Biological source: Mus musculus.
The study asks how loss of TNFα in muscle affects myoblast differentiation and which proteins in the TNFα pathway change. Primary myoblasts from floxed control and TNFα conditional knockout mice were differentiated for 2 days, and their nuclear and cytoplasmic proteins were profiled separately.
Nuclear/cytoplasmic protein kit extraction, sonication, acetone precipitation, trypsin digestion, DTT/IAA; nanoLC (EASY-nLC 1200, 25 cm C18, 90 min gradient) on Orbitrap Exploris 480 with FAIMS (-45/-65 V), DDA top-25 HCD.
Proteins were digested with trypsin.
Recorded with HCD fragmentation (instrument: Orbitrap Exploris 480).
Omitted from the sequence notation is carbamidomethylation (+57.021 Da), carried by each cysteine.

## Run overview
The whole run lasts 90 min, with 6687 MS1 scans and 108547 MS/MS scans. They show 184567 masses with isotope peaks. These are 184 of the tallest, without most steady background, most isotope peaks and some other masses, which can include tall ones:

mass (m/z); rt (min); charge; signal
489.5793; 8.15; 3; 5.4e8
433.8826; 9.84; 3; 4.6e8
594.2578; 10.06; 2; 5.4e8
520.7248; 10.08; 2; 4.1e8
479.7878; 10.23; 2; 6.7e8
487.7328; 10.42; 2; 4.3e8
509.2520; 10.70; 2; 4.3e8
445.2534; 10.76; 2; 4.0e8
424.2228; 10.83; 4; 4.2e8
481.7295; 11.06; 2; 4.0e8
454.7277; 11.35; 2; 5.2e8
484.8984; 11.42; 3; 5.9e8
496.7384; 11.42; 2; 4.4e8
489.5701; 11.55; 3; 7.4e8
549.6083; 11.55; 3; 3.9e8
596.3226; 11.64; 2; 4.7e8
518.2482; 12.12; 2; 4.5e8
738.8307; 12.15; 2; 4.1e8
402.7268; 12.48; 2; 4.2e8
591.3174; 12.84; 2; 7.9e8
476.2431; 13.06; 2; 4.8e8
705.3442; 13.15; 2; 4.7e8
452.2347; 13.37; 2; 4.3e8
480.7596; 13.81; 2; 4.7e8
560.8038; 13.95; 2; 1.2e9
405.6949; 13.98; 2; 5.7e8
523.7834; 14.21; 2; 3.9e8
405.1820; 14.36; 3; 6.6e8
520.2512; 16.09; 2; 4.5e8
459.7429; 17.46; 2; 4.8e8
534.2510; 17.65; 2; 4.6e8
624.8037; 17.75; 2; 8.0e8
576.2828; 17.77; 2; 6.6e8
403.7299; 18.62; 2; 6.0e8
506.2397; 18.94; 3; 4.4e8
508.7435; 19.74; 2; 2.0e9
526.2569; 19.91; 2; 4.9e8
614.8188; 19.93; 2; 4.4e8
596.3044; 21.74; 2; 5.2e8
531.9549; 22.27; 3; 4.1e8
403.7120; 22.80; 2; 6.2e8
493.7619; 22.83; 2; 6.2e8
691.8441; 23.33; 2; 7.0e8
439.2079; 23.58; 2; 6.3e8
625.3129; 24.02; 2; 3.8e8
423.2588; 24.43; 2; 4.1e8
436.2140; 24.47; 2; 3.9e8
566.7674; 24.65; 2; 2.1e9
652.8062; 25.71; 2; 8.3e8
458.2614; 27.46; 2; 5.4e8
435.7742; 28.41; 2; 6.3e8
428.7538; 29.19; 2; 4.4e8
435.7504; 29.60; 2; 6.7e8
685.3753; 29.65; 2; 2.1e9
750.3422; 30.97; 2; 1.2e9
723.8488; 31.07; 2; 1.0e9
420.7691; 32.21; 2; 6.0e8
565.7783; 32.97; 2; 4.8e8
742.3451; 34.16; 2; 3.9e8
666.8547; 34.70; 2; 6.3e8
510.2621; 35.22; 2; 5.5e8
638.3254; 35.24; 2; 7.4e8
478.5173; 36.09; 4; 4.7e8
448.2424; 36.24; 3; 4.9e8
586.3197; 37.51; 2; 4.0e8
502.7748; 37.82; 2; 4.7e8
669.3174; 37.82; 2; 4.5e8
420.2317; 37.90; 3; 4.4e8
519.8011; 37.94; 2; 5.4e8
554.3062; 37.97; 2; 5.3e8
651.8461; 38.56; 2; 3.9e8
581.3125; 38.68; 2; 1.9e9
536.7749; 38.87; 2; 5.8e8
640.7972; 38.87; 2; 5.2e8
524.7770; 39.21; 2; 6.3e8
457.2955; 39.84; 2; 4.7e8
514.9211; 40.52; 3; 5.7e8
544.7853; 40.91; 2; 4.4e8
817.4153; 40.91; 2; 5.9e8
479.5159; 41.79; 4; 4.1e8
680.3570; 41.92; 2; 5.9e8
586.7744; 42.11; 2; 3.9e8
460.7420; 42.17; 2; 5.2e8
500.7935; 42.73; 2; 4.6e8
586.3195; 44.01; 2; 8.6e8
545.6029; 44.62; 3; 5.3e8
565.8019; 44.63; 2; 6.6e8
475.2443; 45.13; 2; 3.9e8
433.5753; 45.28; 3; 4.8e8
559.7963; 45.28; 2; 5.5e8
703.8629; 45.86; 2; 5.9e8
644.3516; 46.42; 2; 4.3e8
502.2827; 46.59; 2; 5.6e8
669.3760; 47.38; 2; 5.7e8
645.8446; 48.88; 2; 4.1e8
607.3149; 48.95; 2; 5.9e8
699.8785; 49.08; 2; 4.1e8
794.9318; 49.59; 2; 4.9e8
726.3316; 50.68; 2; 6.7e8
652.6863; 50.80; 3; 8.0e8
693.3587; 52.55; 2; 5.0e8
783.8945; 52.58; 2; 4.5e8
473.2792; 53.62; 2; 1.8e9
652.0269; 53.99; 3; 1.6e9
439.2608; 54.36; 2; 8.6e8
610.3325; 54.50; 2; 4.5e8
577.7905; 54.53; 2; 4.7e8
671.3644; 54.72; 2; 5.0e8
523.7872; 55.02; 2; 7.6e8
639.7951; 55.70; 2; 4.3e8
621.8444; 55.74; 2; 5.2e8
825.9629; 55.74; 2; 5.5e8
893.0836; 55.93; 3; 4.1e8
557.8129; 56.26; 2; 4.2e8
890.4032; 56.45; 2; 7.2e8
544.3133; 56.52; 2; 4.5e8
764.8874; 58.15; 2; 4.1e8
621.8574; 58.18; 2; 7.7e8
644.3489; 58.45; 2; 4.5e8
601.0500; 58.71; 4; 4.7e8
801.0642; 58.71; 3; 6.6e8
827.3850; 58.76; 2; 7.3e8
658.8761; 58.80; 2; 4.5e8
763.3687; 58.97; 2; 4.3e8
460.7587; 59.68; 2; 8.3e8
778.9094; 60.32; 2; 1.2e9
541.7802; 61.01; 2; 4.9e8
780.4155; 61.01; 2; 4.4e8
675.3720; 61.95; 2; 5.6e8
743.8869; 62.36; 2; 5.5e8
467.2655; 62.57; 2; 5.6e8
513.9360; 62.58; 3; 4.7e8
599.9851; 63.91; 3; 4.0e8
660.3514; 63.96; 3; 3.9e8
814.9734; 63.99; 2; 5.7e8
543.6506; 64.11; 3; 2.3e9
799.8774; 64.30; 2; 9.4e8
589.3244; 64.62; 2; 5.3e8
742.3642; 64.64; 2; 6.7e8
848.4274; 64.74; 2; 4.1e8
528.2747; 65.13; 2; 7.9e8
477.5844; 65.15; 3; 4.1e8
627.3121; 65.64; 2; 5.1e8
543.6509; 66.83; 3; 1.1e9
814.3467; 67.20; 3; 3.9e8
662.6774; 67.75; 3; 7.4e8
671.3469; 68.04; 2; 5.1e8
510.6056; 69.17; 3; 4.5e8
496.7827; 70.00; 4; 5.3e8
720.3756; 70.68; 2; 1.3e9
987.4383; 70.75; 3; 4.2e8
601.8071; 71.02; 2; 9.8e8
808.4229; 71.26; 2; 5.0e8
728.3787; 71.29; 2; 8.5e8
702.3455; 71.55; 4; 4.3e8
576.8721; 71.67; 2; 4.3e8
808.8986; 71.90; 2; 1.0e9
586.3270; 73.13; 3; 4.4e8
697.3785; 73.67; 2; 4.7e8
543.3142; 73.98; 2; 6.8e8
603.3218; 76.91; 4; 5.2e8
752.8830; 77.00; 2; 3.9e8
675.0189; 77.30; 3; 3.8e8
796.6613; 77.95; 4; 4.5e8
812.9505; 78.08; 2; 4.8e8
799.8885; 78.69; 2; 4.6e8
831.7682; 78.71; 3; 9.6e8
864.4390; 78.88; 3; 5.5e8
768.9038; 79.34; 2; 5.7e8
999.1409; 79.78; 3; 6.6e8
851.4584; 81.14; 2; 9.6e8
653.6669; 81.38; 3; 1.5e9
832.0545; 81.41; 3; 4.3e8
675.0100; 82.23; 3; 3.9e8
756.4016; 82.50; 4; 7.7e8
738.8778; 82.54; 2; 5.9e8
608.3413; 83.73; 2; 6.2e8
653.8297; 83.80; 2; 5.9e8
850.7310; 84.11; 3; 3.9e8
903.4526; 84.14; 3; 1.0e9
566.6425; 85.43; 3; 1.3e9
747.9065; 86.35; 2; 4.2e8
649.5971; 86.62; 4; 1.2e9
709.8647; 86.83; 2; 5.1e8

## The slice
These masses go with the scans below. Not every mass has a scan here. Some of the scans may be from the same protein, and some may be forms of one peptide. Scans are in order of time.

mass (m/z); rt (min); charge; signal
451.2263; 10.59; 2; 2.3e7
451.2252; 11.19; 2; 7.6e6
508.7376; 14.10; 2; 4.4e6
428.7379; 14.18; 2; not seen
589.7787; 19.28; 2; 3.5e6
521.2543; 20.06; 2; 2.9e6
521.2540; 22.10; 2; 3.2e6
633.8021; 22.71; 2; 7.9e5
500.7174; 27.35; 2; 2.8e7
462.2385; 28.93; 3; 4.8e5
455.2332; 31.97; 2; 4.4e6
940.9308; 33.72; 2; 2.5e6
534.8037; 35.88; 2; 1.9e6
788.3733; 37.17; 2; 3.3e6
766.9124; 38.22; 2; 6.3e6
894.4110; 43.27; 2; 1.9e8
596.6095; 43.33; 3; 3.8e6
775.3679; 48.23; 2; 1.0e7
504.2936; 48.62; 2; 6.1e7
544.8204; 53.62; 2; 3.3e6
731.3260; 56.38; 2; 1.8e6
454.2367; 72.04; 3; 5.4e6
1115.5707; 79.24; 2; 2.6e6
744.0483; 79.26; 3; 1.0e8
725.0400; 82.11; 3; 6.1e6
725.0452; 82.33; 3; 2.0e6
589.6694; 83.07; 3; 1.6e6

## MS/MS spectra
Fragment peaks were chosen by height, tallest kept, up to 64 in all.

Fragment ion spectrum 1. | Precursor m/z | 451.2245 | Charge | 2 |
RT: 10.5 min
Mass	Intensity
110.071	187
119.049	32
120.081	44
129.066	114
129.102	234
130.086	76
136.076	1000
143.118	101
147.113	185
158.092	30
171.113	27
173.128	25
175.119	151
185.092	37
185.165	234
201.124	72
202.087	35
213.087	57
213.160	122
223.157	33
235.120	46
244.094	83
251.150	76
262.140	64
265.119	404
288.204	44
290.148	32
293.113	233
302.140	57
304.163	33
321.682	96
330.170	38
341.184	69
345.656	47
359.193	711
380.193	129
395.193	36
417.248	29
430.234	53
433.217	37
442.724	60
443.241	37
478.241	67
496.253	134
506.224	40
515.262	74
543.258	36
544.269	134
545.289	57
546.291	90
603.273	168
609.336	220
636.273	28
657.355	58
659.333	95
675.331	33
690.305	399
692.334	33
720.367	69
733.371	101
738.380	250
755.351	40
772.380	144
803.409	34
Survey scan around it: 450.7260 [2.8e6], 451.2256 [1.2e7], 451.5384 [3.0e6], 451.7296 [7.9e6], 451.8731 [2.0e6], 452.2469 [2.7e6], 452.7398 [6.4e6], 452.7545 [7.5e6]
Possible sequences: {"YELHPDK": 0.99}
Identified fragments: imm(H) (110.071), y1-18 (129.102), y1-17 (130.086), imm(Y) (136.076), y1 (147.113), internal-PD-28 (185.092), internal-PD (213.087), internal-LH-28 (223.157), internal-HP (235.120), internal-LH (251.150), y2 (262.140), a2 (265.119), b2 (293.113), y3-18 (341.184), y3 (359.193), internal-ELH (380.193), y4-18 (478.241), y4 (496.253), a4 (515.262), b4 (543.258), y5 (609.336), y6-18 (720.367), y6 (738.380)

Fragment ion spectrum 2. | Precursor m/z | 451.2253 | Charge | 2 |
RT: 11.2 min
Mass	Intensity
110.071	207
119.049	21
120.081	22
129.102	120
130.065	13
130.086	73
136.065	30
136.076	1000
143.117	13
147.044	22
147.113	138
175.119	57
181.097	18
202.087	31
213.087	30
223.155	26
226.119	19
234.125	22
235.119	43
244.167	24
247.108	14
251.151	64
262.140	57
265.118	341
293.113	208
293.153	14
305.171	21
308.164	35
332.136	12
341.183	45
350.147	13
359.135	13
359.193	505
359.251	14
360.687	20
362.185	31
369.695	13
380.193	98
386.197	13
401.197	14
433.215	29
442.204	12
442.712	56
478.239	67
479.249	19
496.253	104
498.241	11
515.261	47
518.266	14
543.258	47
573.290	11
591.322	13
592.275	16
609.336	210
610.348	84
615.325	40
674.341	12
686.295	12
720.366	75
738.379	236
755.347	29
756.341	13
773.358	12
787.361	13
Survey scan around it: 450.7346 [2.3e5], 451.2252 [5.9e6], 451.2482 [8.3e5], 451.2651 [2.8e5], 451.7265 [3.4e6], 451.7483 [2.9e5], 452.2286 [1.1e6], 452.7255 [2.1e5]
The same precursor as scan 1. Shared peaks include scan 1's b2, b4, y1, y2, y3, y4, y5 and y6.
Possible sequences: {"YELHPDK": 0.99}
Identified fragments: imm(H) (110.071), y1-18 (129.102), y1-17 (130.086), imm(Y) (136.076), y1 (147.113), internal-PD (213.087), internal-LH-28 (223.155), internal-HP (235.119), internal-LH (251.151), y2 (262.140), a2 (265.118), b2 (293.113), y5^2+ (305.171), y3-18 (341.183), internal-HPD (350.147), y3 (359.193), y6-18^2+ (360.687), internal-ELH-18 (362.185), y6^2+ (369.695), internal-ELH (380.193), prec-17^2+ (442.712), y4-18 (478.239), y4 (496.253), a4 (515.261), b4 (543.258), y5-18 (591.322), y5 (609.336), y6-18 (720.366), y6 (738.379)

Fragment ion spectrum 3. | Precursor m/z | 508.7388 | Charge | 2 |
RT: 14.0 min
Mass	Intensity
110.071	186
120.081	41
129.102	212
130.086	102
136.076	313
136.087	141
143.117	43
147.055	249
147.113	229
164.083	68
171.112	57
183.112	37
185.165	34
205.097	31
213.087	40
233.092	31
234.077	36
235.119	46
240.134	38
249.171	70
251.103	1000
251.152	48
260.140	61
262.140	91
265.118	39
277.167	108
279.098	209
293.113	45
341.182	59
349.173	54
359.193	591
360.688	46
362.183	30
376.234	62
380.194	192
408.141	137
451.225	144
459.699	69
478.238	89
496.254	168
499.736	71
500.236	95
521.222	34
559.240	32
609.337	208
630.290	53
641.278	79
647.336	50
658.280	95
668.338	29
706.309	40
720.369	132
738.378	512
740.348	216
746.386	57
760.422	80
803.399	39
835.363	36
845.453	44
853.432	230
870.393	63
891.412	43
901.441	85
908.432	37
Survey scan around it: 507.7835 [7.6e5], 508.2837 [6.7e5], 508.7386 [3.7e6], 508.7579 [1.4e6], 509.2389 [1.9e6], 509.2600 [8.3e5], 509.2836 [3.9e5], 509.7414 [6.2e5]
Relative to scan 2, this peptide measures about 115.03 Da heavier. Shared peaks include scan 2's y1, y2, y3, y4, y5 and y6. Shifted by that mass: that scan's b2 to 408.141 (b3 here), b4 to 658.280 (b5 here).
Possible sequences: {"N(+0.98)YELHPDK": 0.99}
Identified fragments: imm(H) (110.071), y1-18 (129.102), y1-17 (130.086), imm(Y) (136.076), y1 (147.113), internal-PD (213.087), internal-HP (235.119), a2 (251.103), internal-LH (251.152), y2 (262.140), internal-YE-28 (265.118), b2 (279.098), internal-YE (293.113), y3-18 (341.182), y3 (359.193), y6-18^2+ (360.688), internal-ELH-18 (362.183), internal-ELH (380.194), b3 (408.141), y7^2+ (451.225), y4-18 (478.238), y4 (496.254), prec-18^2+ (499.736), b4 (521.222), y5 (609.337), a5 (630.290), b5 (658.280), y6-18 (720.369), y6 (738.378), y7 (901.441)

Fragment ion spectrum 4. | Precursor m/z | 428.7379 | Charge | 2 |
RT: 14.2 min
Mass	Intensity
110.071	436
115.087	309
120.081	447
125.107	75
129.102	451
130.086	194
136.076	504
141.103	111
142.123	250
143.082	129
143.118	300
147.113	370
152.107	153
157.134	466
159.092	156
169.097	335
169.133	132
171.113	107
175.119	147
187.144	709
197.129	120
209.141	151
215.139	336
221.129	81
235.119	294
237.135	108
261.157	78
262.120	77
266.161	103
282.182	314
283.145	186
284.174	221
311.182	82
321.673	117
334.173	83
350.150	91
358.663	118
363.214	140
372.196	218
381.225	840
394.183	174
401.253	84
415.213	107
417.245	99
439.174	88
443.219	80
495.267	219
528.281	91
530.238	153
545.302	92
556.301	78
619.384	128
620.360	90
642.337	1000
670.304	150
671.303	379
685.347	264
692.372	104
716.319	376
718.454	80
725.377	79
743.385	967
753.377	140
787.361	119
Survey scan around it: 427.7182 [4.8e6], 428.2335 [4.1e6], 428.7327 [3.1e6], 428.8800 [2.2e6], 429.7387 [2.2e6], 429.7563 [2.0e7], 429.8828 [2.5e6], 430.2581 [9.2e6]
Possible sequences: unknown

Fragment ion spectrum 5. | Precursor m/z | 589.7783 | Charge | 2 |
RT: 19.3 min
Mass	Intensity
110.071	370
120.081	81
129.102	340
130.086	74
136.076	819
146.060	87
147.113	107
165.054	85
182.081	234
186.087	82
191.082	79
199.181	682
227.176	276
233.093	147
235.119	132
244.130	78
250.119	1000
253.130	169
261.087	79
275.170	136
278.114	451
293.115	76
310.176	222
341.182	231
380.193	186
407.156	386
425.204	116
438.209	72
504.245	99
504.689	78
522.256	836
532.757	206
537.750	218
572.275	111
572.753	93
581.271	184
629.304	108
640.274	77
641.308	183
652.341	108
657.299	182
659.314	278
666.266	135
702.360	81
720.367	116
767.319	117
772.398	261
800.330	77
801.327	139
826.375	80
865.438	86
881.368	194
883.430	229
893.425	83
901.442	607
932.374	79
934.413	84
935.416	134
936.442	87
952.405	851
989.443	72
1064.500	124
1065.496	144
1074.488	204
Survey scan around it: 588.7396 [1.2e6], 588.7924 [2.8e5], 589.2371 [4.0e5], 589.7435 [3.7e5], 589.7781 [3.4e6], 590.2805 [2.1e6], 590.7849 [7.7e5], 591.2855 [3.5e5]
Possible sequences: {"NYELHPDKY": 0.99}
Identified fragments: imm(H) (110.071), imm(Y) (136.076), y1 (182.081), internal-HP (235.119), internal-DK (244.130), a2 (250.119), b2-17 (261.087), b2 (278.114), internal-YE (293.115), y2 (310.176), internal-PDK (341.182), internal-ELH (380.193), b3 (407.156), y3 (425.204), y4-18 (504.245), y4 (522.256), y8^2+ (532.757), a5 (629.304), b5-17 (640.274), y5-18 (641.308), b5 (657.299), y5 (659.314), y6 (772.398), y7-18 (883.430), y7 (901.442), y8 (1064.500), y8 13C (1065.496)

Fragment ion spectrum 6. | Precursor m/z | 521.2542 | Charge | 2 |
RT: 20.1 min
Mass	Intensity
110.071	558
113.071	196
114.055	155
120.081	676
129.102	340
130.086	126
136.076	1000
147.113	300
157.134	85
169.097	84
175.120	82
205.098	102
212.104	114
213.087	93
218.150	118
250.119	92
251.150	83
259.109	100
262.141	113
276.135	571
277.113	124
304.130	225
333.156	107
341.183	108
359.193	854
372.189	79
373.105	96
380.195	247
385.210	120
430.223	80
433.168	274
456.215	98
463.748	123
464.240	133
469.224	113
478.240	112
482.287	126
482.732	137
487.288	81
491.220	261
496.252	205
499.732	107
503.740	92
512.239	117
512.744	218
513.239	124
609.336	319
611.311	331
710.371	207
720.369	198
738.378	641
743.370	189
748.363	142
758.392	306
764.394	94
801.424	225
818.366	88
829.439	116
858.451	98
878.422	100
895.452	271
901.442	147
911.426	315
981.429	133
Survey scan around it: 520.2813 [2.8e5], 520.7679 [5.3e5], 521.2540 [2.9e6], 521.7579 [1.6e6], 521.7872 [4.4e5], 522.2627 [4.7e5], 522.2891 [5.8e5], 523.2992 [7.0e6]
Against scan 3, this peptide measures about 25.03 Da heavier. Shared peaks include that scan's y1, y2, y3, y4, y5, y6 and y7. Moved by the same mass: scan 3's b2 to 304.130, b3 to 433.168.
Possible sequences: {"(+26.02)-NYELHPDK": 0.90}
Identified fragments: imm(H) (110.071), a1 (113.071), y1-18 (129.102), y1-17 (130.086), imm(Y) (136.076), y1 (147.113), internal-PD (213.087), internal-LH (251.150), y2 (262.141), a2 (276.135), b2 (304.130), b5-18^2+ (333.156), y3-18 (341.183), y3 (359.193), internal-ELH (380.195), b3 (433.168), y4-18 (478.240), y4 (496.252), prec-17^2+ (512.744), y5 (609.336), y6-18 (720.369), y6 (738.378), y7 (901.442)

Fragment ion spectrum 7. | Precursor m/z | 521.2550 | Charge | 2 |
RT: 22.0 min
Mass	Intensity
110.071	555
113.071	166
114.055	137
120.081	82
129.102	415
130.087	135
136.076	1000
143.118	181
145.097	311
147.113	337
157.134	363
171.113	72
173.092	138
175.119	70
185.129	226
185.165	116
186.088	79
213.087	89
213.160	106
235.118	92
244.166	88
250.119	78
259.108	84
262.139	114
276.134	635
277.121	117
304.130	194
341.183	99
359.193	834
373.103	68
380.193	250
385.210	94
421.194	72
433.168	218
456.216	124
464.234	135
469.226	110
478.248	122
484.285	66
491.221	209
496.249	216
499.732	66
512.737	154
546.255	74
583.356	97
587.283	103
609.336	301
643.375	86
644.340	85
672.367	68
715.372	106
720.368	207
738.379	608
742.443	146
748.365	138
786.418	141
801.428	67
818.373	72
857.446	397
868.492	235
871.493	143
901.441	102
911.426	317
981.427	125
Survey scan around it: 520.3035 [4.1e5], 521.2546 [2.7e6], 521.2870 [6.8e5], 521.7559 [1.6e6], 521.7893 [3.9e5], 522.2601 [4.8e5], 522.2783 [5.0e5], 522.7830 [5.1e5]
Same precursor as scan 6, but 2 min later. Recurring here: that scan's b3, y1, y2, y3, y4, y5, y6 and y7.
Possible sequences: {"(+26.02)-NYELHPDK": 0.90}
Identified fragments: imm(H) (110.071), a1 (113.071), y1-18 (129.102), y1-17 (130.087), imm(Y) (136.076), y1 (147.113), internal-PD (213.087), internal-HP (235.118), y2 (262.139), a2 (276.134), b2 (304.130), y3-18 (341.183), y3 (359.193), internal-ELH (380.193), b3 (433.168), y4-18 (478.248), y4 (496.249), prec-17^2+ (512.737), b4 (546.255), y5 (609.336), y6-18 (720.368), y6 (738.379), y7 (901.441)

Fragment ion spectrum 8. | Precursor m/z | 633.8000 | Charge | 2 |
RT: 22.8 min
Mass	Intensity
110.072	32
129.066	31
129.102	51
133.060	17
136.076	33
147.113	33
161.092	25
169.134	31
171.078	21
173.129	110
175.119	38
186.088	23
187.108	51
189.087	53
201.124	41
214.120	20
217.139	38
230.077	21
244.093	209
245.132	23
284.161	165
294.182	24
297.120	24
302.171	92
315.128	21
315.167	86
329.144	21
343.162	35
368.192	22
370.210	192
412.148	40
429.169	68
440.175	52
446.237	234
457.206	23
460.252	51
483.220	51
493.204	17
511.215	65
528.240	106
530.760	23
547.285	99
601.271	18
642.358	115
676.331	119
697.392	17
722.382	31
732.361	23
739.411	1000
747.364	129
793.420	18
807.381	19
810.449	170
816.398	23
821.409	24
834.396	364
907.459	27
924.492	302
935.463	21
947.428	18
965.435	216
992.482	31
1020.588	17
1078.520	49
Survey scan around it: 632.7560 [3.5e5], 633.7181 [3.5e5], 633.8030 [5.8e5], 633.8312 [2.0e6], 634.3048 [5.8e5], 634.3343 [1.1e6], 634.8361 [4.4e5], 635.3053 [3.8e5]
Possible sequences: {"TSLMSAESPTSR": 0.90}
Identified fragments: a2 (161.092), b2-18 (171.078), y1 (175.119), b2 (189.087), b3-18 (284.161), b3 (302.171), y4 (460.252), y9^2+ (483.220), y10-18^2+ (530.760), y5 (547.285), y6 (676.331), y7 (747.364), y8 (834.396), y9-18 (947.428), y9 (965.435), y10 (1078.520)

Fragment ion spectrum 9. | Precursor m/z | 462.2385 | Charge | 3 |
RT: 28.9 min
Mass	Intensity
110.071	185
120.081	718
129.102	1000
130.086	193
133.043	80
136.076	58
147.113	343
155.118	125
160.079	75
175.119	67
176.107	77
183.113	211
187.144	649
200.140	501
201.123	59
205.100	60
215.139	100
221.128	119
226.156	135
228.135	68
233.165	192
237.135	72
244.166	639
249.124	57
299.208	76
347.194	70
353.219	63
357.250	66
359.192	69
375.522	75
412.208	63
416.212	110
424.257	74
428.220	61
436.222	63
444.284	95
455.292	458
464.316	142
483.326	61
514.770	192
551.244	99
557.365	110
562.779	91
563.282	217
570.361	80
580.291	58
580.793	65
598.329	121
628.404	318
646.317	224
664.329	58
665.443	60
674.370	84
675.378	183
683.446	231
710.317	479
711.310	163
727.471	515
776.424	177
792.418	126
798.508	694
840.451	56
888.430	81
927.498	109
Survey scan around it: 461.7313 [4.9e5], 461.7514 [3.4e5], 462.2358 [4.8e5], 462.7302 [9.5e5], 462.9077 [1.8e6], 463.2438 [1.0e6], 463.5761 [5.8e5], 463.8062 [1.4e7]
Possible sequences: {"FIHVSHLN(+0.98)ASMK": 0.80}
Identified fragments: imm(H) (110.071), imm(F) (120.081), y1-18 (129.102), y1-17 (130.086), y1 (147.113), a2 (233.165), y10^3+ (375.522), y4 (436.222), y5 (551.244), y10^2+ (562.779), y6-18 (646.317), y6 (664.329), y8 (888.430)

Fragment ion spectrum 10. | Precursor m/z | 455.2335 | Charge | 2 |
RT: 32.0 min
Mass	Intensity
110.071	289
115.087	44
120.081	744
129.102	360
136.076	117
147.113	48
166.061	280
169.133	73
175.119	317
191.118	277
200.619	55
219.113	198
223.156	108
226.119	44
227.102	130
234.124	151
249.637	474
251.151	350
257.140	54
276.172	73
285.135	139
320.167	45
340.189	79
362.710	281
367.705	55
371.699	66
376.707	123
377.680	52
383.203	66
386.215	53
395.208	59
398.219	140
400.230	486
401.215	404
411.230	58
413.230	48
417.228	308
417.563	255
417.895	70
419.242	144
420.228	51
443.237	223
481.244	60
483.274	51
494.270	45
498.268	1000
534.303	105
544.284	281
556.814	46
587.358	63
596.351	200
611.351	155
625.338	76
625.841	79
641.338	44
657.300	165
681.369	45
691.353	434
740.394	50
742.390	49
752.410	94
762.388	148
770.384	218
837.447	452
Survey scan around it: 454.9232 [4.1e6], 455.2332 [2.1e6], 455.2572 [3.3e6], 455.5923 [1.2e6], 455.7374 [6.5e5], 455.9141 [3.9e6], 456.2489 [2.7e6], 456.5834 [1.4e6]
Possible sequences: {"FAFTGPNR": 0.99}
Identified fragments: imm(F) (120.081), y1 (175.119), a2 (191.118), b2 (219.113), y3 (386.215), y4 (443.237), y5 (544.284), y6 (691.353), y7 (762.388)

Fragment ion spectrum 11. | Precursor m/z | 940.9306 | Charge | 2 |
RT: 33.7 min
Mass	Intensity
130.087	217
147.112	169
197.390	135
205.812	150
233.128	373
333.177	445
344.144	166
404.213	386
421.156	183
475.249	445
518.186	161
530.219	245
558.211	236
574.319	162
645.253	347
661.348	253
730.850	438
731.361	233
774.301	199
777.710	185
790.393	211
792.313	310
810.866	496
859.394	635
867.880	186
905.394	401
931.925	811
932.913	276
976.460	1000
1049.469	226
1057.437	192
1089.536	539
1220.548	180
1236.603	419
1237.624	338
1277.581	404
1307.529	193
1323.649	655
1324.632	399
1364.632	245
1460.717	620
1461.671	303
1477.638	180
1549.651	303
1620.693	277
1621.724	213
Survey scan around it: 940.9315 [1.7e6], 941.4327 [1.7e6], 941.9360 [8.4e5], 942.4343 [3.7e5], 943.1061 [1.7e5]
Possible sequences: {"YPCHSFIGEESVAAGEK": 0.99}
Identified fragments: y1-17 (130.087), y1 (147.112), a2 (233.128), y3 (333.177), y4 (404.213), b3 (421.156), y5 (475.249), a4 (530.219), b4 (558.211), y6 (574.319), b5 (645.253), y7 (661.348), y14^2+ (730.850), b6-18 (774.301), y8 (790.393), b6 (792.313), y15^2+ (810.866), y16^2+ (859.394), b16^2+ (867.880), b7 (905.394), prec-18^2+ (931.925), y10 (976.460), y11 (1089.536), y12 (1236.603), b11 (1307.529), y13 (1323.649), y14 (1460.717), b13 (1477.638)

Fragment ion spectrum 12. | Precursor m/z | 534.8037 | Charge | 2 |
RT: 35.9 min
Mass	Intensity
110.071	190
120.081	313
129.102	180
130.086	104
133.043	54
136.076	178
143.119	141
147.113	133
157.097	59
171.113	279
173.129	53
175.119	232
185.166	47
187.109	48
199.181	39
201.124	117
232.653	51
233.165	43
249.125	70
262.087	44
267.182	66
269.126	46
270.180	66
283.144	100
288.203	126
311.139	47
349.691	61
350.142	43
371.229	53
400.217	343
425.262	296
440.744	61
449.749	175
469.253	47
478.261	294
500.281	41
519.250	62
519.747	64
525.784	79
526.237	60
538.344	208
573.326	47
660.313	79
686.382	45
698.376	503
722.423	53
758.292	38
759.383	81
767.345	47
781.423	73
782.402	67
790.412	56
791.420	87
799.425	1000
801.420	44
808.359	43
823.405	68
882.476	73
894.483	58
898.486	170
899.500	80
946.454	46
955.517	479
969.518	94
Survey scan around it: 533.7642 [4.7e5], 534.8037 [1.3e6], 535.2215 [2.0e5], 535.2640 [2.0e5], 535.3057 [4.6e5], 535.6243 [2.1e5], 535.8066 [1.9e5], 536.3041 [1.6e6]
Possible sequences: {"LGVTCIHIR": 0.99}
Identified fragments: imm(H) (110.071), internal-GV-28 (129.102), imm(C(cam)) (133.043), a2 (143.119), internal-GV (157.097), b2 (171.113), internal-VT-28 (173.129), y1 (175.119), internal-VT (201.124), internal-TC (262.087), b3 (270.180), y2 (288.203), y5^2+ (349.691), b4 (371.229), y6^2+ (400.217), y3 (425.262), y7-18^2+ (440.744), y7^2+ (449.749), y8-18^2+ (469.253), y8^2+ (478.261), y4 (538.344), y5 (698.376), y6-17 (782.402), y6 (799.425), b8 (894.483), y7 (898.486), y8 (955.517)

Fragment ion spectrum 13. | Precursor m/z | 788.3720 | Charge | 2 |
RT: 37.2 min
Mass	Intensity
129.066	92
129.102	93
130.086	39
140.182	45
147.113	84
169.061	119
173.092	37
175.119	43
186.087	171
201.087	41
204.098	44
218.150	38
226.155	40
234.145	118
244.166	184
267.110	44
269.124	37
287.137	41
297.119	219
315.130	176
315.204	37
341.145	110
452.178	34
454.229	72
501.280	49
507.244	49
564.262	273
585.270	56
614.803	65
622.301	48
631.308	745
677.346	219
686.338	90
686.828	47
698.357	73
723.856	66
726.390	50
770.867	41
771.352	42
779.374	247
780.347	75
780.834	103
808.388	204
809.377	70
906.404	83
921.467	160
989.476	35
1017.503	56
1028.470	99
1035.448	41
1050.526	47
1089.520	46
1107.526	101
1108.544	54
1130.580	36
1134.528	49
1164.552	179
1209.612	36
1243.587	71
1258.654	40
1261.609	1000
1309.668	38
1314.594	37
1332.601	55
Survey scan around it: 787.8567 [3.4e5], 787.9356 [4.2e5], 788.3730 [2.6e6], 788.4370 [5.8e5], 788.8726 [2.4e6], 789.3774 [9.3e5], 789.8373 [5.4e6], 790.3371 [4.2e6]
Possible sequences: {"EGQPGGELMLGGTDSK": 0.99}
Identified fragments: y1-18 (129.102), y1-17 (130.086), y1 (147.113), b2-18 (169.061), internal-GQ (186.087), y2 (234.145), a3 (287.137), b3-18 (297.119), b3 (315.130), internal-PGGE (341.145), b5-17 (452.178), internal-PGGEL (454.229), y5 (507.244), y6 (564.262), internal-PGGELM (585.270), y13-18^2+ (622.301), y13^2+ (631.308), y7 (677.346), y14-18^2+ (686.338), y14-17^2+ (686.828), y8 (808.388), y9 (921.467), y11-18 (1089.520), y11 (1107.526), y12 (1164.552), y13 (1261.609)

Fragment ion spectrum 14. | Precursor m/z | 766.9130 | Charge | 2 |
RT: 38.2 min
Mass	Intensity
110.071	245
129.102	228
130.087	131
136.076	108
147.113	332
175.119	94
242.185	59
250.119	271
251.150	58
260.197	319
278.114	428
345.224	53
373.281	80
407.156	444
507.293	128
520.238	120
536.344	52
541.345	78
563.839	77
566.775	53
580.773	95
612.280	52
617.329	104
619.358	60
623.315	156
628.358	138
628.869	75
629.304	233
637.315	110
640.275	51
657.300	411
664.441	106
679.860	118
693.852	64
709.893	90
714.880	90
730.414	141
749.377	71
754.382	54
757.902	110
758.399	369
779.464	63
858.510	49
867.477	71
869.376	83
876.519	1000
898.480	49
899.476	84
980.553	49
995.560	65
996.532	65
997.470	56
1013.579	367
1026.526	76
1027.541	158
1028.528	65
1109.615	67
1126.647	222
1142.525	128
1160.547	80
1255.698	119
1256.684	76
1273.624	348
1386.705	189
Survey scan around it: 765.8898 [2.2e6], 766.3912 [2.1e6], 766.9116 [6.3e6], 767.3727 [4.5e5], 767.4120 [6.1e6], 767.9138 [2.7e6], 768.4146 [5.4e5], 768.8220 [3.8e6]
Compared with scan 5, the neutral mass is about 354.27 Da heavier. The peaks in common include scan 5's b2, b3 and b5. Shifted by that mass: that scan's y1 to 536.344 (y4 here), y2 to 664.441 (y5 here), y3 to 779.464 (y6 here), y4 to 876.519 (y7 here), y5 to 1013.579 (y8 here).
Possible sequences: {"NYELHPDKYILK": 0.99}
Identified fragments: imm(H) (110.071), y1-18 (129.102), y1-17 (130.087), imm(Y) (136.076), y1 (147.113), y2-18 (242.185), a2 (250.119), internal-LH (251.150), y2 (260.197), b2 (278.114), y3 (373.281), b3 (407.156), y8^2+ (507.293), b4 (520.238), y4 (536.344), y9^2+ (563.839), b9^2+ (580.773), internal-PDKYI (617.329), y10^2+ (628.358), a5 (629.304), b10^2+ (637.315), b5-17 (640.275), b5 (657.300), y5 (664.441), b11^2+ (693.852), y11^2+ (709.893), internal-PDKYIL (730.414), prec-18^2+ (757.902), prec-17^2+ (758.399), y6 (779.464), y7-18 (858.510), b7 (869.376), y7 (876.519), y8-18 (995.560), b8 (997.470), y8 (1013.579), b9-18 (1142.525), b9 (1160.547), y10 (1255.698), b10 (1273.624), b11 (1386.705)

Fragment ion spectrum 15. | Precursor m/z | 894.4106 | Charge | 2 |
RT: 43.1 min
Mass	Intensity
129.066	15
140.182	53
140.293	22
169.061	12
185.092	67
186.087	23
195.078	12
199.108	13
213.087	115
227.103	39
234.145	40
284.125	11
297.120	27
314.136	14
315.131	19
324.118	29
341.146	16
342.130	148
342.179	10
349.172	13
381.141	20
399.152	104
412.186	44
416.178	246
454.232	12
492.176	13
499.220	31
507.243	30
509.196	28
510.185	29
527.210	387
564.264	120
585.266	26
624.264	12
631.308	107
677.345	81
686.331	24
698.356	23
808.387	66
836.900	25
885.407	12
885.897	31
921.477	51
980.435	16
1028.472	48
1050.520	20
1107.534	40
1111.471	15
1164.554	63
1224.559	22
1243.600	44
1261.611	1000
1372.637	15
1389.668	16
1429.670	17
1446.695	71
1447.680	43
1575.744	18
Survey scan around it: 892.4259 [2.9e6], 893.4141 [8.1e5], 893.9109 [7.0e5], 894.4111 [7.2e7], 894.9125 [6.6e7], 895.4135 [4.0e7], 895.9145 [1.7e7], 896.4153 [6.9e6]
Against scan 13, the neutral mass is about 212.08 Da heavier. Recurring here: that scan's y6, y7, y8, y9, y11, y12, y13 and y13^2+. Moved by the same mass: that scan's b3 to 527.210 (b5 here).
Possible sequences: {"DPEGQPGGELMLGGTDSK": 0.99}
Identified fragments: a2 (185.092), internal-GQ (186.087), b2-18 (195.078), internal-PE-28 (199.108), b2 (213.087), internal-PE (227.103), y2 (234.145), internal-PEG (284.125), internal-EGQ-18 (297.120), a3 (314.136), internal-EGQ (315.131), b3-18 (324.118), internal-PGGE (341.146), b3 (342.130), y3 (349.172), b4-18 (381.141), b4 (399.152), internal-PEGQ (412.186), internal-PGGEL (454.232), y5 (507.243), b5-18 (509.196), b5-17 (510.185), b5 (527.210), y6 (564.264), b6 (624.264), y13^2+ (631.308), y7 (677.345), y14-18^2+ (686.331), y8 (808.387), y17^2+ (836.900), prec-18^2+ (885.407), prec-17^2+ (885.897), y9 (921.477), b10 (980.435), y10 (1050.520), y11 (1107.534), b11 (1111.471), y12 (1164.554), b12 (1224.559), y13-18 (1243.600), y13 (1261.611), y14-17 (1372.637), y14 (1389.668), y15-17 (1429.670), y15 (1446.695), y16 (1575.744)

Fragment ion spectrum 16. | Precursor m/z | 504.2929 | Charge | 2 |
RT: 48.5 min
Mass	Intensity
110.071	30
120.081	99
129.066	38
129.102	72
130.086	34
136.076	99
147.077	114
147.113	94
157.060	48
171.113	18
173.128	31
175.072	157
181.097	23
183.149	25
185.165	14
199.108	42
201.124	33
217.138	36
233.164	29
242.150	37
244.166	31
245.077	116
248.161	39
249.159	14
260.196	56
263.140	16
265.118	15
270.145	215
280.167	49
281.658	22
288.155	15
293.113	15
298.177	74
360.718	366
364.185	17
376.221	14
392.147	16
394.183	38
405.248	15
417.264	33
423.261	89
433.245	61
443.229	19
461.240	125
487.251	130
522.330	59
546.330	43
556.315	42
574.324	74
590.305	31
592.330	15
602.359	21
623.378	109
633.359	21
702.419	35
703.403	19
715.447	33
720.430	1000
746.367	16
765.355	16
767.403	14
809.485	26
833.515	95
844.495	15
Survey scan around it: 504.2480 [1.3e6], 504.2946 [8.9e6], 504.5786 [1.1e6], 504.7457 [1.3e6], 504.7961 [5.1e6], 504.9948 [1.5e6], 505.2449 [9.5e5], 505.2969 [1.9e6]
Possible sequences: {"SSLPTVYLK": 0.99}
Identified fragments: y1-18 (129.102), y1-17 (130.086), imm(Y) (136.076), a2 (147.077), y1 (147.113), b2-18 (157.060), internal-PT-28 (171.113), internal-SL-28 (173.128), b2 (175.072), internal-PT-18 (181.097), internal-PT (199.108), internal-SL (201.124), y2 (260.196), internal-VY (263.140), b3-18 (270.145), internal-SLP-18 (280.167), b3 (288.155), internal-SLP (298.177), y6^2+ (360.718), internal-TVY (364.185), internal-VYL (376.221), y3-18 (405.248), y7^2+ (417.264), y3 (423.261), internal-PTVY (461.240), y4 (522.330), internal-PTVYL (574.324), y5 (623.378), y6-18 (702.419), y6-17 (703.403), y6 (720.430), y7 (833.515)

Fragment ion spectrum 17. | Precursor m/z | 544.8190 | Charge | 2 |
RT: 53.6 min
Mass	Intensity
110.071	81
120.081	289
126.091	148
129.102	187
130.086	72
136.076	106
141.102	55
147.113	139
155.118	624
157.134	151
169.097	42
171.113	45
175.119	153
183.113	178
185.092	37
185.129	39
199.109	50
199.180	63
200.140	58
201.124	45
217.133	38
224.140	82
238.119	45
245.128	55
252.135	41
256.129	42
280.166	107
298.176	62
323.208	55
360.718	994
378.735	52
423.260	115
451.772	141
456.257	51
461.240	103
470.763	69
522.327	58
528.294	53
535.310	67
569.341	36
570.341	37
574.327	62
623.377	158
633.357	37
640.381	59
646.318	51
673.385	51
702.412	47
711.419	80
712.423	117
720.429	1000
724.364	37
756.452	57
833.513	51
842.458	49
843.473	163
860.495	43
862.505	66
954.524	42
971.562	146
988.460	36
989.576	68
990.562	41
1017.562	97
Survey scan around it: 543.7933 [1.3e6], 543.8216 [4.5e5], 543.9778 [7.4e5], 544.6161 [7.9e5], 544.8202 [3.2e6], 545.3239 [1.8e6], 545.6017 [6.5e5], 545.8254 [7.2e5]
Possible sequences: {"VS(-18.01)SLPTVYLK": 0.45, "VSS(-18.01)LPTVYLK": 0.45}
These differ only in where the modification sits.
Identified fragments (first sequence): y1-18 (129.102), y1-17 (130.086), imm(Y) (136.076), a2 (141.102), y1 (147.113), b2 (169.097), internal-PT-28 (171.113), internal-SL-18 (183.113), internal-PT (199.109), internal-SL (201.124), b3-18 (238.119), b3 (256.129), internal-SLP-18 (280.166), internal-SLP (298.176), y6^2+ (360.718), y3 (423.260), y8-18^2+ (451.772), internal-PTVY (461.240), y4 (522.327), internal-PTVYL (574.327), y5 (623.377), y6-18 (702.412), y6 (720.429), y7 (833.513), y9-18 (971.562)

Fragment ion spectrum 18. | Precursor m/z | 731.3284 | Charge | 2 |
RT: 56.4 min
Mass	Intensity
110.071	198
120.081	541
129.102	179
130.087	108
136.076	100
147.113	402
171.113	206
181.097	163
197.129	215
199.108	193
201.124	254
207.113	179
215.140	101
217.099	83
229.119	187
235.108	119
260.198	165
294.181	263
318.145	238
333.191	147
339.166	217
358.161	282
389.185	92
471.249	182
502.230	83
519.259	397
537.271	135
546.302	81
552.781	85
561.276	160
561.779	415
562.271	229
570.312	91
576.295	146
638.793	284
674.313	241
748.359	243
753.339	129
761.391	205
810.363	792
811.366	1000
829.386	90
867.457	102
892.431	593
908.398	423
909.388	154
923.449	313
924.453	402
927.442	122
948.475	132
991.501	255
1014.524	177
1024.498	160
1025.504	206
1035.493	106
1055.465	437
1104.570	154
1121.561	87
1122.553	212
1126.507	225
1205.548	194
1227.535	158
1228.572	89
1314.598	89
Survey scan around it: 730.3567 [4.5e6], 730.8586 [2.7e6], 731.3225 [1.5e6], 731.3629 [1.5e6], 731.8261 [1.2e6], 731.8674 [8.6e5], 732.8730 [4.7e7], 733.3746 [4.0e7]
Possible sequences: {"FSTAFCSVNDWK": 0.99}
Identified fragments: imm(F) (120.081), y1-18 (129.102), y1-17 (130.087), y1 (147.113), a2 (207.113), b2-18 (217.099), b2 (235.108), b3-18 (318.145), y2 (333.191), b4-18 (389.185), y4 (562.271), y6 (748.359), y7 (908.398), y8 (1055.465), y9 (1126.507), y10 (1227.535), y11 (1314.598)
Likely co-fragmented peptide: DIELVMSQANVSR (2+, m/z 731.37): b2 (229.119), b3 (358.161), b4 (471.249), y5 (546.302), b5 (570.312), y7 (761.391), y8 (892.431), y9 (991.501)

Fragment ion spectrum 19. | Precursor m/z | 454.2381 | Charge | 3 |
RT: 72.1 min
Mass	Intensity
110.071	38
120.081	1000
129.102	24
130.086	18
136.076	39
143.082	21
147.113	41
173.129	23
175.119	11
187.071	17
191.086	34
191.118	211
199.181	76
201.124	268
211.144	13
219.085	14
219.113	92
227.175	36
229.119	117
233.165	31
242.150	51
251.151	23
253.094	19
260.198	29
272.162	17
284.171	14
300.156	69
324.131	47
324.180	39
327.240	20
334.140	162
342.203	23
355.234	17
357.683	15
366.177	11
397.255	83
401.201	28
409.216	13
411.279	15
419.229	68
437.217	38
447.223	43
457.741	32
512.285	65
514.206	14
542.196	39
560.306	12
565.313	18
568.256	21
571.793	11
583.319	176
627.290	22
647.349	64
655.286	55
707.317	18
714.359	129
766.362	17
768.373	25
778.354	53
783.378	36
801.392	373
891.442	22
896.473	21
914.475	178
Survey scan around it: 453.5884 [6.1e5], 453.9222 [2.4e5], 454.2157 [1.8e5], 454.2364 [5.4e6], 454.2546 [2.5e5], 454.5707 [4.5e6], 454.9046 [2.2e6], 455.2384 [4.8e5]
Possible sequences: {"FADILSMADHLK": 0.99}
Identified fragments: imm(H) (110.071), imm(F) (120.081), y1-18 (129.102), y1-17 (130.086), y1 (147.113), internal-LS-28 (173.129), internal-AD (187.071), a2 (191.118), internal-IL-28 (199.181), internal-LS (201.124), b2 (219.113), internal-IL (227.175), internal-DI (229.119), internal-HL (251.151), internal-DH (253.094), y2 (260.198), internal-ADI (300.156), internal-ADH (324.131), b3 (334.140), internal-DIL (342.203), y6^2+ (357.683), internal-DHL (366.177), y3 (397.255), y7^2+ (401.201), a4 (419.229), internal-ADHL (437.217), b4 (447.223), y8^2+ (457.741), y4 (512.285), b5 (560.306), y5-18 (565.313), y10^2+ (571.793), y5 (583.319), y6 (714.359), y7-18 (783.378), y7 (801.392), y8-18 (896.473), y8 (914.475)

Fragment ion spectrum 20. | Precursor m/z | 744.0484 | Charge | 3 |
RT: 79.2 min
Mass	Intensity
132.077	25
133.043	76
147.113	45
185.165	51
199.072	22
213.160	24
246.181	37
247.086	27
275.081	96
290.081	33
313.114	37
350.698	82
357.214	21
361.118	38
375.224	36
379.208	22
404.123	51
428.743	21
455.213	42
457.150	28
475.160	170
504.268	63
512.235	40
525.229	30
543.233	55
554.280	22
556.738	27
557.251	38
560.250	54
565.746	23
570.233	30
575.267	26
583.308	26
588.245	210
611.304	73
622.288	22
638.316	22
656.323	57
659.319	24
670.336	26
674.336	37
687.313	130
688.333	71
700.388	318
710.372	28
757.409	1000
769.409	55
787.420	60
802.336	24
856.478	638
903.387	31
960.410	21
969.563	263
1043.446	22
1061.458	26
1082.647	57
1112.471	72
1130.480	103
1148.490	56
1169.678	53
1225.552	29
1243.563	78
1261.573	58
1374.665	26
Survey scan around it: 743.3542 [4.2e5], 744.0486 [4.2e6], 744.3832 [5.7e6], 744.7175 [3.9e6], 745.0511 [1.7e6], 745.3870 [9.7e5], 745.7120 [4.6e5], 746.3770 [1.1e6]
Possible sequences: {"GGCEAIVDTGTSLLVGPVEEVK": 0.99}
Identified fragments: imm(C(cam)) (133.043), y1 (147.113), internal-IV-28 (185.165), internal-IV (213.160), y2 (246.181), a3 (247.086), b3 (275.081), internal-CE (290.081), y6^2+ (350.698), y3-18 (357.214), internal-CEA (361.118), y3 (375.224), y7^2+ (379.208), b4 (404.123), y8^2+ (428.743), internal-PVEE (455.213), b5-18 (457.150), b5 (475.160), y4 (504.268), internal-PVEEV (554.280), a6 (560.250), b6-18 (570.233), b6 (588.245), a7 (659.319), b7 (687.313), y6 (700.388), y7 (757.409), b8 (802.336), y8 (856.478), b9 (903.387), b10 (960.410), y9 (969.563), b11-18 (1043.446), b11 (1061.458), y10 (1082.647), b12-18 (1130.480), b12 (1148.490), y11 (1169.678), b13-18 (1243.563), b13 (1261.573), b14 (1374.665)

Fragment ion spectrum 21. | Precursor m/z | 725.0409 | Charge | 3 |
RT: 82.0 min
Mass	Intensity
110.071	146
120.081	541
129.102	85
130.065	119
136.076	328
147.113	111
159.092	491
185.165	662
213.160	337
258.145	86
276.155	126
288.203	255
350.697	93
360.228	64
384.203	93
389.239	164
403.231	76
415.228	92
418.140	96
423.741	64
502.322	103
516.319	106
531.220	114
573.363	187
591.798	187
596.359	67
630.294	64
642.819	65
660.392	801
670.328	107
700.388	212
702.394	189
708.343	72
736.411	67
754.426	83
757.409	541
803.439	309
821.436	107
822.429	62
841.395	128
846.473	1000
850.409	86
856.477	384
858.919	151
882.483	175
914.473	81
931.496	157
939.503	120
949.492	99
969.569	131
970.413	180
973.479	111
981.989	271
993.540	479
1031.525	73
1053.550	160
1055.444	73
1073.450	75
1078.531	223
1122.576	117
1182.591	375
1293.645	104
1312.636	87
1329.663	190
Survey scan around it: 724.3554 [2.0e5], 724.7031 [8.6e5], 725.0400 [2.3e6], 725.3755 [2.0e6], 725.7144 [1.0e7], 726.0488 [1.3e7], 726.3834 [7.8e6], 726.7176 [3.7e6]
Relative to scan 20, the neutral mass is about 57.02 Da lighter. Shared peaks include that scan's y1, y6, y6^2+, y7, y8 and y9. Moved by the same mass: scan 20's b5 to 418.140 (b4 here), b6 to 531.220 (b5 here), b7 to 630.294 (b6 here).
Possible sequences: {"GCEAIVDTGTSLLVGPVEEVK": 0.85, "GCEAIVDTGTSLLVGPVEVEK": 0.05}
These differ by one swap of neighbours.
Identified fragments (first sequence): y1-18 (129.102), y1 (147.113), y6^2+ (350.697), b4 (418.140), b5 (531.220), b6 (630.294), y6 (700.388), y7 (757.409), y8 (856.477), y9 (969.569), b11-18 (1073.450)

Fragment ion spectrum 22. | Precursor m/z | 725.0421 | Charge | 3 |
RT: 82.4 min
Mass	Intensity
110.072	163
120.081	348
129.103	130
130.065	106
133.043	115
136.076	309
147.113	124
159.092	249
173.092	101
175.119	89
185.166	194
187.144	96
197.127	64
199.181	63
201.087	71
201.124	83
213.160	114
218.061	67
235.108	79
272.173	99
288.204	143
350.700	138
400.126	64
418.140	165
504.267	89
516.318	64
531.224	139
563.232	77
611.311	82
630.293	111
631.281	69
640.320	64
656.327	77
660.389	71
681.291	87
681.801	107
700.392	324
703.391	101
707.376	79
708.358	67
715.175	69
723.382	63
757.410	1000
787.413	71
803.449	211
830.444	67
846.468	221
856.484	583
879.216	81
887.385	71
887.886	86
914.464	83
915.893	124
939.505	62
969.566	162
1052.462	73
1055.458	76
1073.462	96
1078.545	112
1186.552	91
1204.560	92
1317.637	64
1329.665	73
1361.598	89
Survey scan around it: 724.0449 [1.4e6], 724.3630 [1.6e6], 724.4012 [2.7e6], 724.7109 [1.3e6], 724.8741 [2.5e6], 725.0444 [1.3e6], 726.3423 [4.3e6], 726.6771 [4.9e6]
The same precursor as scan 21 and at about the same time. Shared peaks include scan 21's b5, b6, y1, y6, y6^2+, y7, y8 and y9.
Possible sequences: {"GCEAIVDTGTSLLVGPVEEVK": 0.99}
Identified fragments: y1-18 (129.103), imm(C(cam)) (133.043), y1 (147.113), b2 (218.061), y6^2+ (350.700), b4-18 (400.126), b4 (418.140), y4 (504.267), b5 (531.224), b6 (630.293), y6 (700.392), y7 (757.410), y8 (856.484), y9 (969.566), b11-18 (1073.462), b12-18 (1186.552), b12 (1204.560), b13 (1317.637)

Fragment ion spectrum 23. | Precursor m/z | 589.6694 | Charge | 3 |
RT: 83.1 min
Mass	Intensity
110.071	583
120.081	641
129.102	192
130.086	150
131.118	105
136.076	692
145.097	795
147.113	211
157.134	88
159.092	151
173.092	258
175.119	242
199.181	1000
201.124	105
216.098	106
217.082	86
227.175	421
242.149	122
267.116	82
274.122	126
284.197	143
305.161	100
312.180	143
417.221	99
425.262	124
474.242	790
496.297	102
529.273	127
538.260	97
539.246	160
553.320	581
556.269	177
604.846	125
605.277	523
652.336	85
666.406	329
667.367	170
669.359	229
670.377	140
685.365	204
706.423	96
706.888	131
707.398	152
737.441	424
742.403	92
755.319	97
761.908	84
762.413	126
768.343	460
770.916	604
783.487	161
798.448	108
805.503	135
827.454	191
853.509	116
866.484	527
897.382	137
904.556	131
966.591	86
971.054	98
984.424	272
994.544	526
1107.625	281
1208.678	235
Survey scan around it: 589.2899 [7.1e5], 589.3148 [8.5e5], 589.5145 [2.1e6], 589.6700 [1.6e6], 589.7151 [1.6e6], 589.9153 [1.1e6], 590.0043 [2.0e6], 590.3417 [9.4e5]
Possible sequences: {"ILGAGFTLQEALGALHR": 0.99}
Identified fragments: imm(H) (110.071), imm(F) (120.081), y1 (175.119), a2 (199.181), b2 (227.175), internal-LQ (242.149), b3 (284.197), y2 (312.180), y3 (425.262), y4 (496.297), y5 (553.320), y11^2+ (604.846), y6 (666.406), y13^2+ (706.888), y7 (737.441), y14^2+ (742.403), y15-18^2+ (761.908), y15-18^2+ 13C (762.413), y15^2+ (770.916), y16^2+ (827.454), y8 (866.484), y9 (994.544), y10 (1107.625), y11 (1208.678)
Likely co-fragmented peptide: QALQDLLSEYMGNAGR (3+, m/z 589.29): y4 (417.221), y5 (474.242), b5 (556.269), b6 (669.359), y7 (768.343), y9 (984.424)

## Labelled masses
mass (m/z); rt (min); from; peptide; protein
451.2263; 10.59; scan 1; YELHPDK; Ctsd
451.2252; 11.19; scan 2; YELHPDK; Ctsd
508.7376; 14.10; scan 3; N(+0.98)YELHPDK; Ctsd
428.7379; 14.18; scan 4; no label; -
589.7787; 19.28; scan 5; NYELHPDKY; Ctsd
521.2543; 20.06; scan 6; (+26.02)-NYELHPDK; Ctsd
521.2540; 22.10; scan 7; (+26.02)-NYELHPDK; Ctsd
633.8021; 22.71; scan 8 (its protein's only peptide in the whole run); TSLMSAESPTSR; Psen2 (rests on one peptide)
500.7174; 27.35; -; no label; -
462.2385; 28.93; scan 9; FIHVSHLN(+0.98)ASMK (uncertain); Ndufa9, if the peptide is right
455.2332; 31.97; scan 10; FAFTGPNR; Ndufa9
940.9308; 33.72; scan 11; YPCHSFIGEESVAAGEK; Impa1
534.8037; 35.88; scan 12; LGVTCIHIR; Mdp1
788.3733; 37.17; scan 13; EGQPGGELMLGGTDSK; Ctsd
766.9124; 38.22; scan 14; NYELHPDKYILK; Ctsd
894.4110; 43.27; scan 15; DPEGQPGGELMLGGTDSK; Ctsd
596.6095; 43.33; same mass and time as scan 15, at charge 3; DPEGQPGGELMLGGTDSK; Ctsd
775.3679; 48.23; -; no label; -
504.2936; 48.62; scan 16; SSLPTVYLK; Ctsd
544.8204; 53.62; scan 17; VS(-18.01)SLPTVYLK (site uncertain); Ctsd
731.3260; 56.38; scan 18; FSTAFCSVNDWK; Fbxo30
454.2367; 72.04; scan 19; FADILSMADHLK; Fbxo30
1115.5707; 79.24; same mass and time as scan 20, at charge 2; GGCEAIVDTGTSLLVGPVEEVK; Ctsd
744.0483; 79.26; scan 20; GGCEAIVDTGTSLLVGPVEEVK; Ctsd
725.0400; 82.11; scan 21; GCEAIVDTGTSLLVGPVEEVK; Ctsd
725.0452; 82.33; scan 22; GCEAIVDTGTSLLVGPVEEVK; Ctsd
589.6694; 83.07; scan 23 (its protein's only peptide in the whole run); ILGAGFTLQEALGALHR; Ddi2 (rests on one peptide)

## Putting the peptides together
- Scans 1, 2, 3, 5, 6, 7, 13, 14, 15, 16, 17, 20, 21 and 22: 10 peptides of Cathepsin D (Ctsd, P18242). These scans cover residues 234-251, 286-307, 330-339 and 344-355 of its 410 residues.
- Scans 18 and 19: 2 peptides of F-box only protein 30 (Fbxo30, Q8BJL1). These scans cover residues 683-706 of its 746 residues.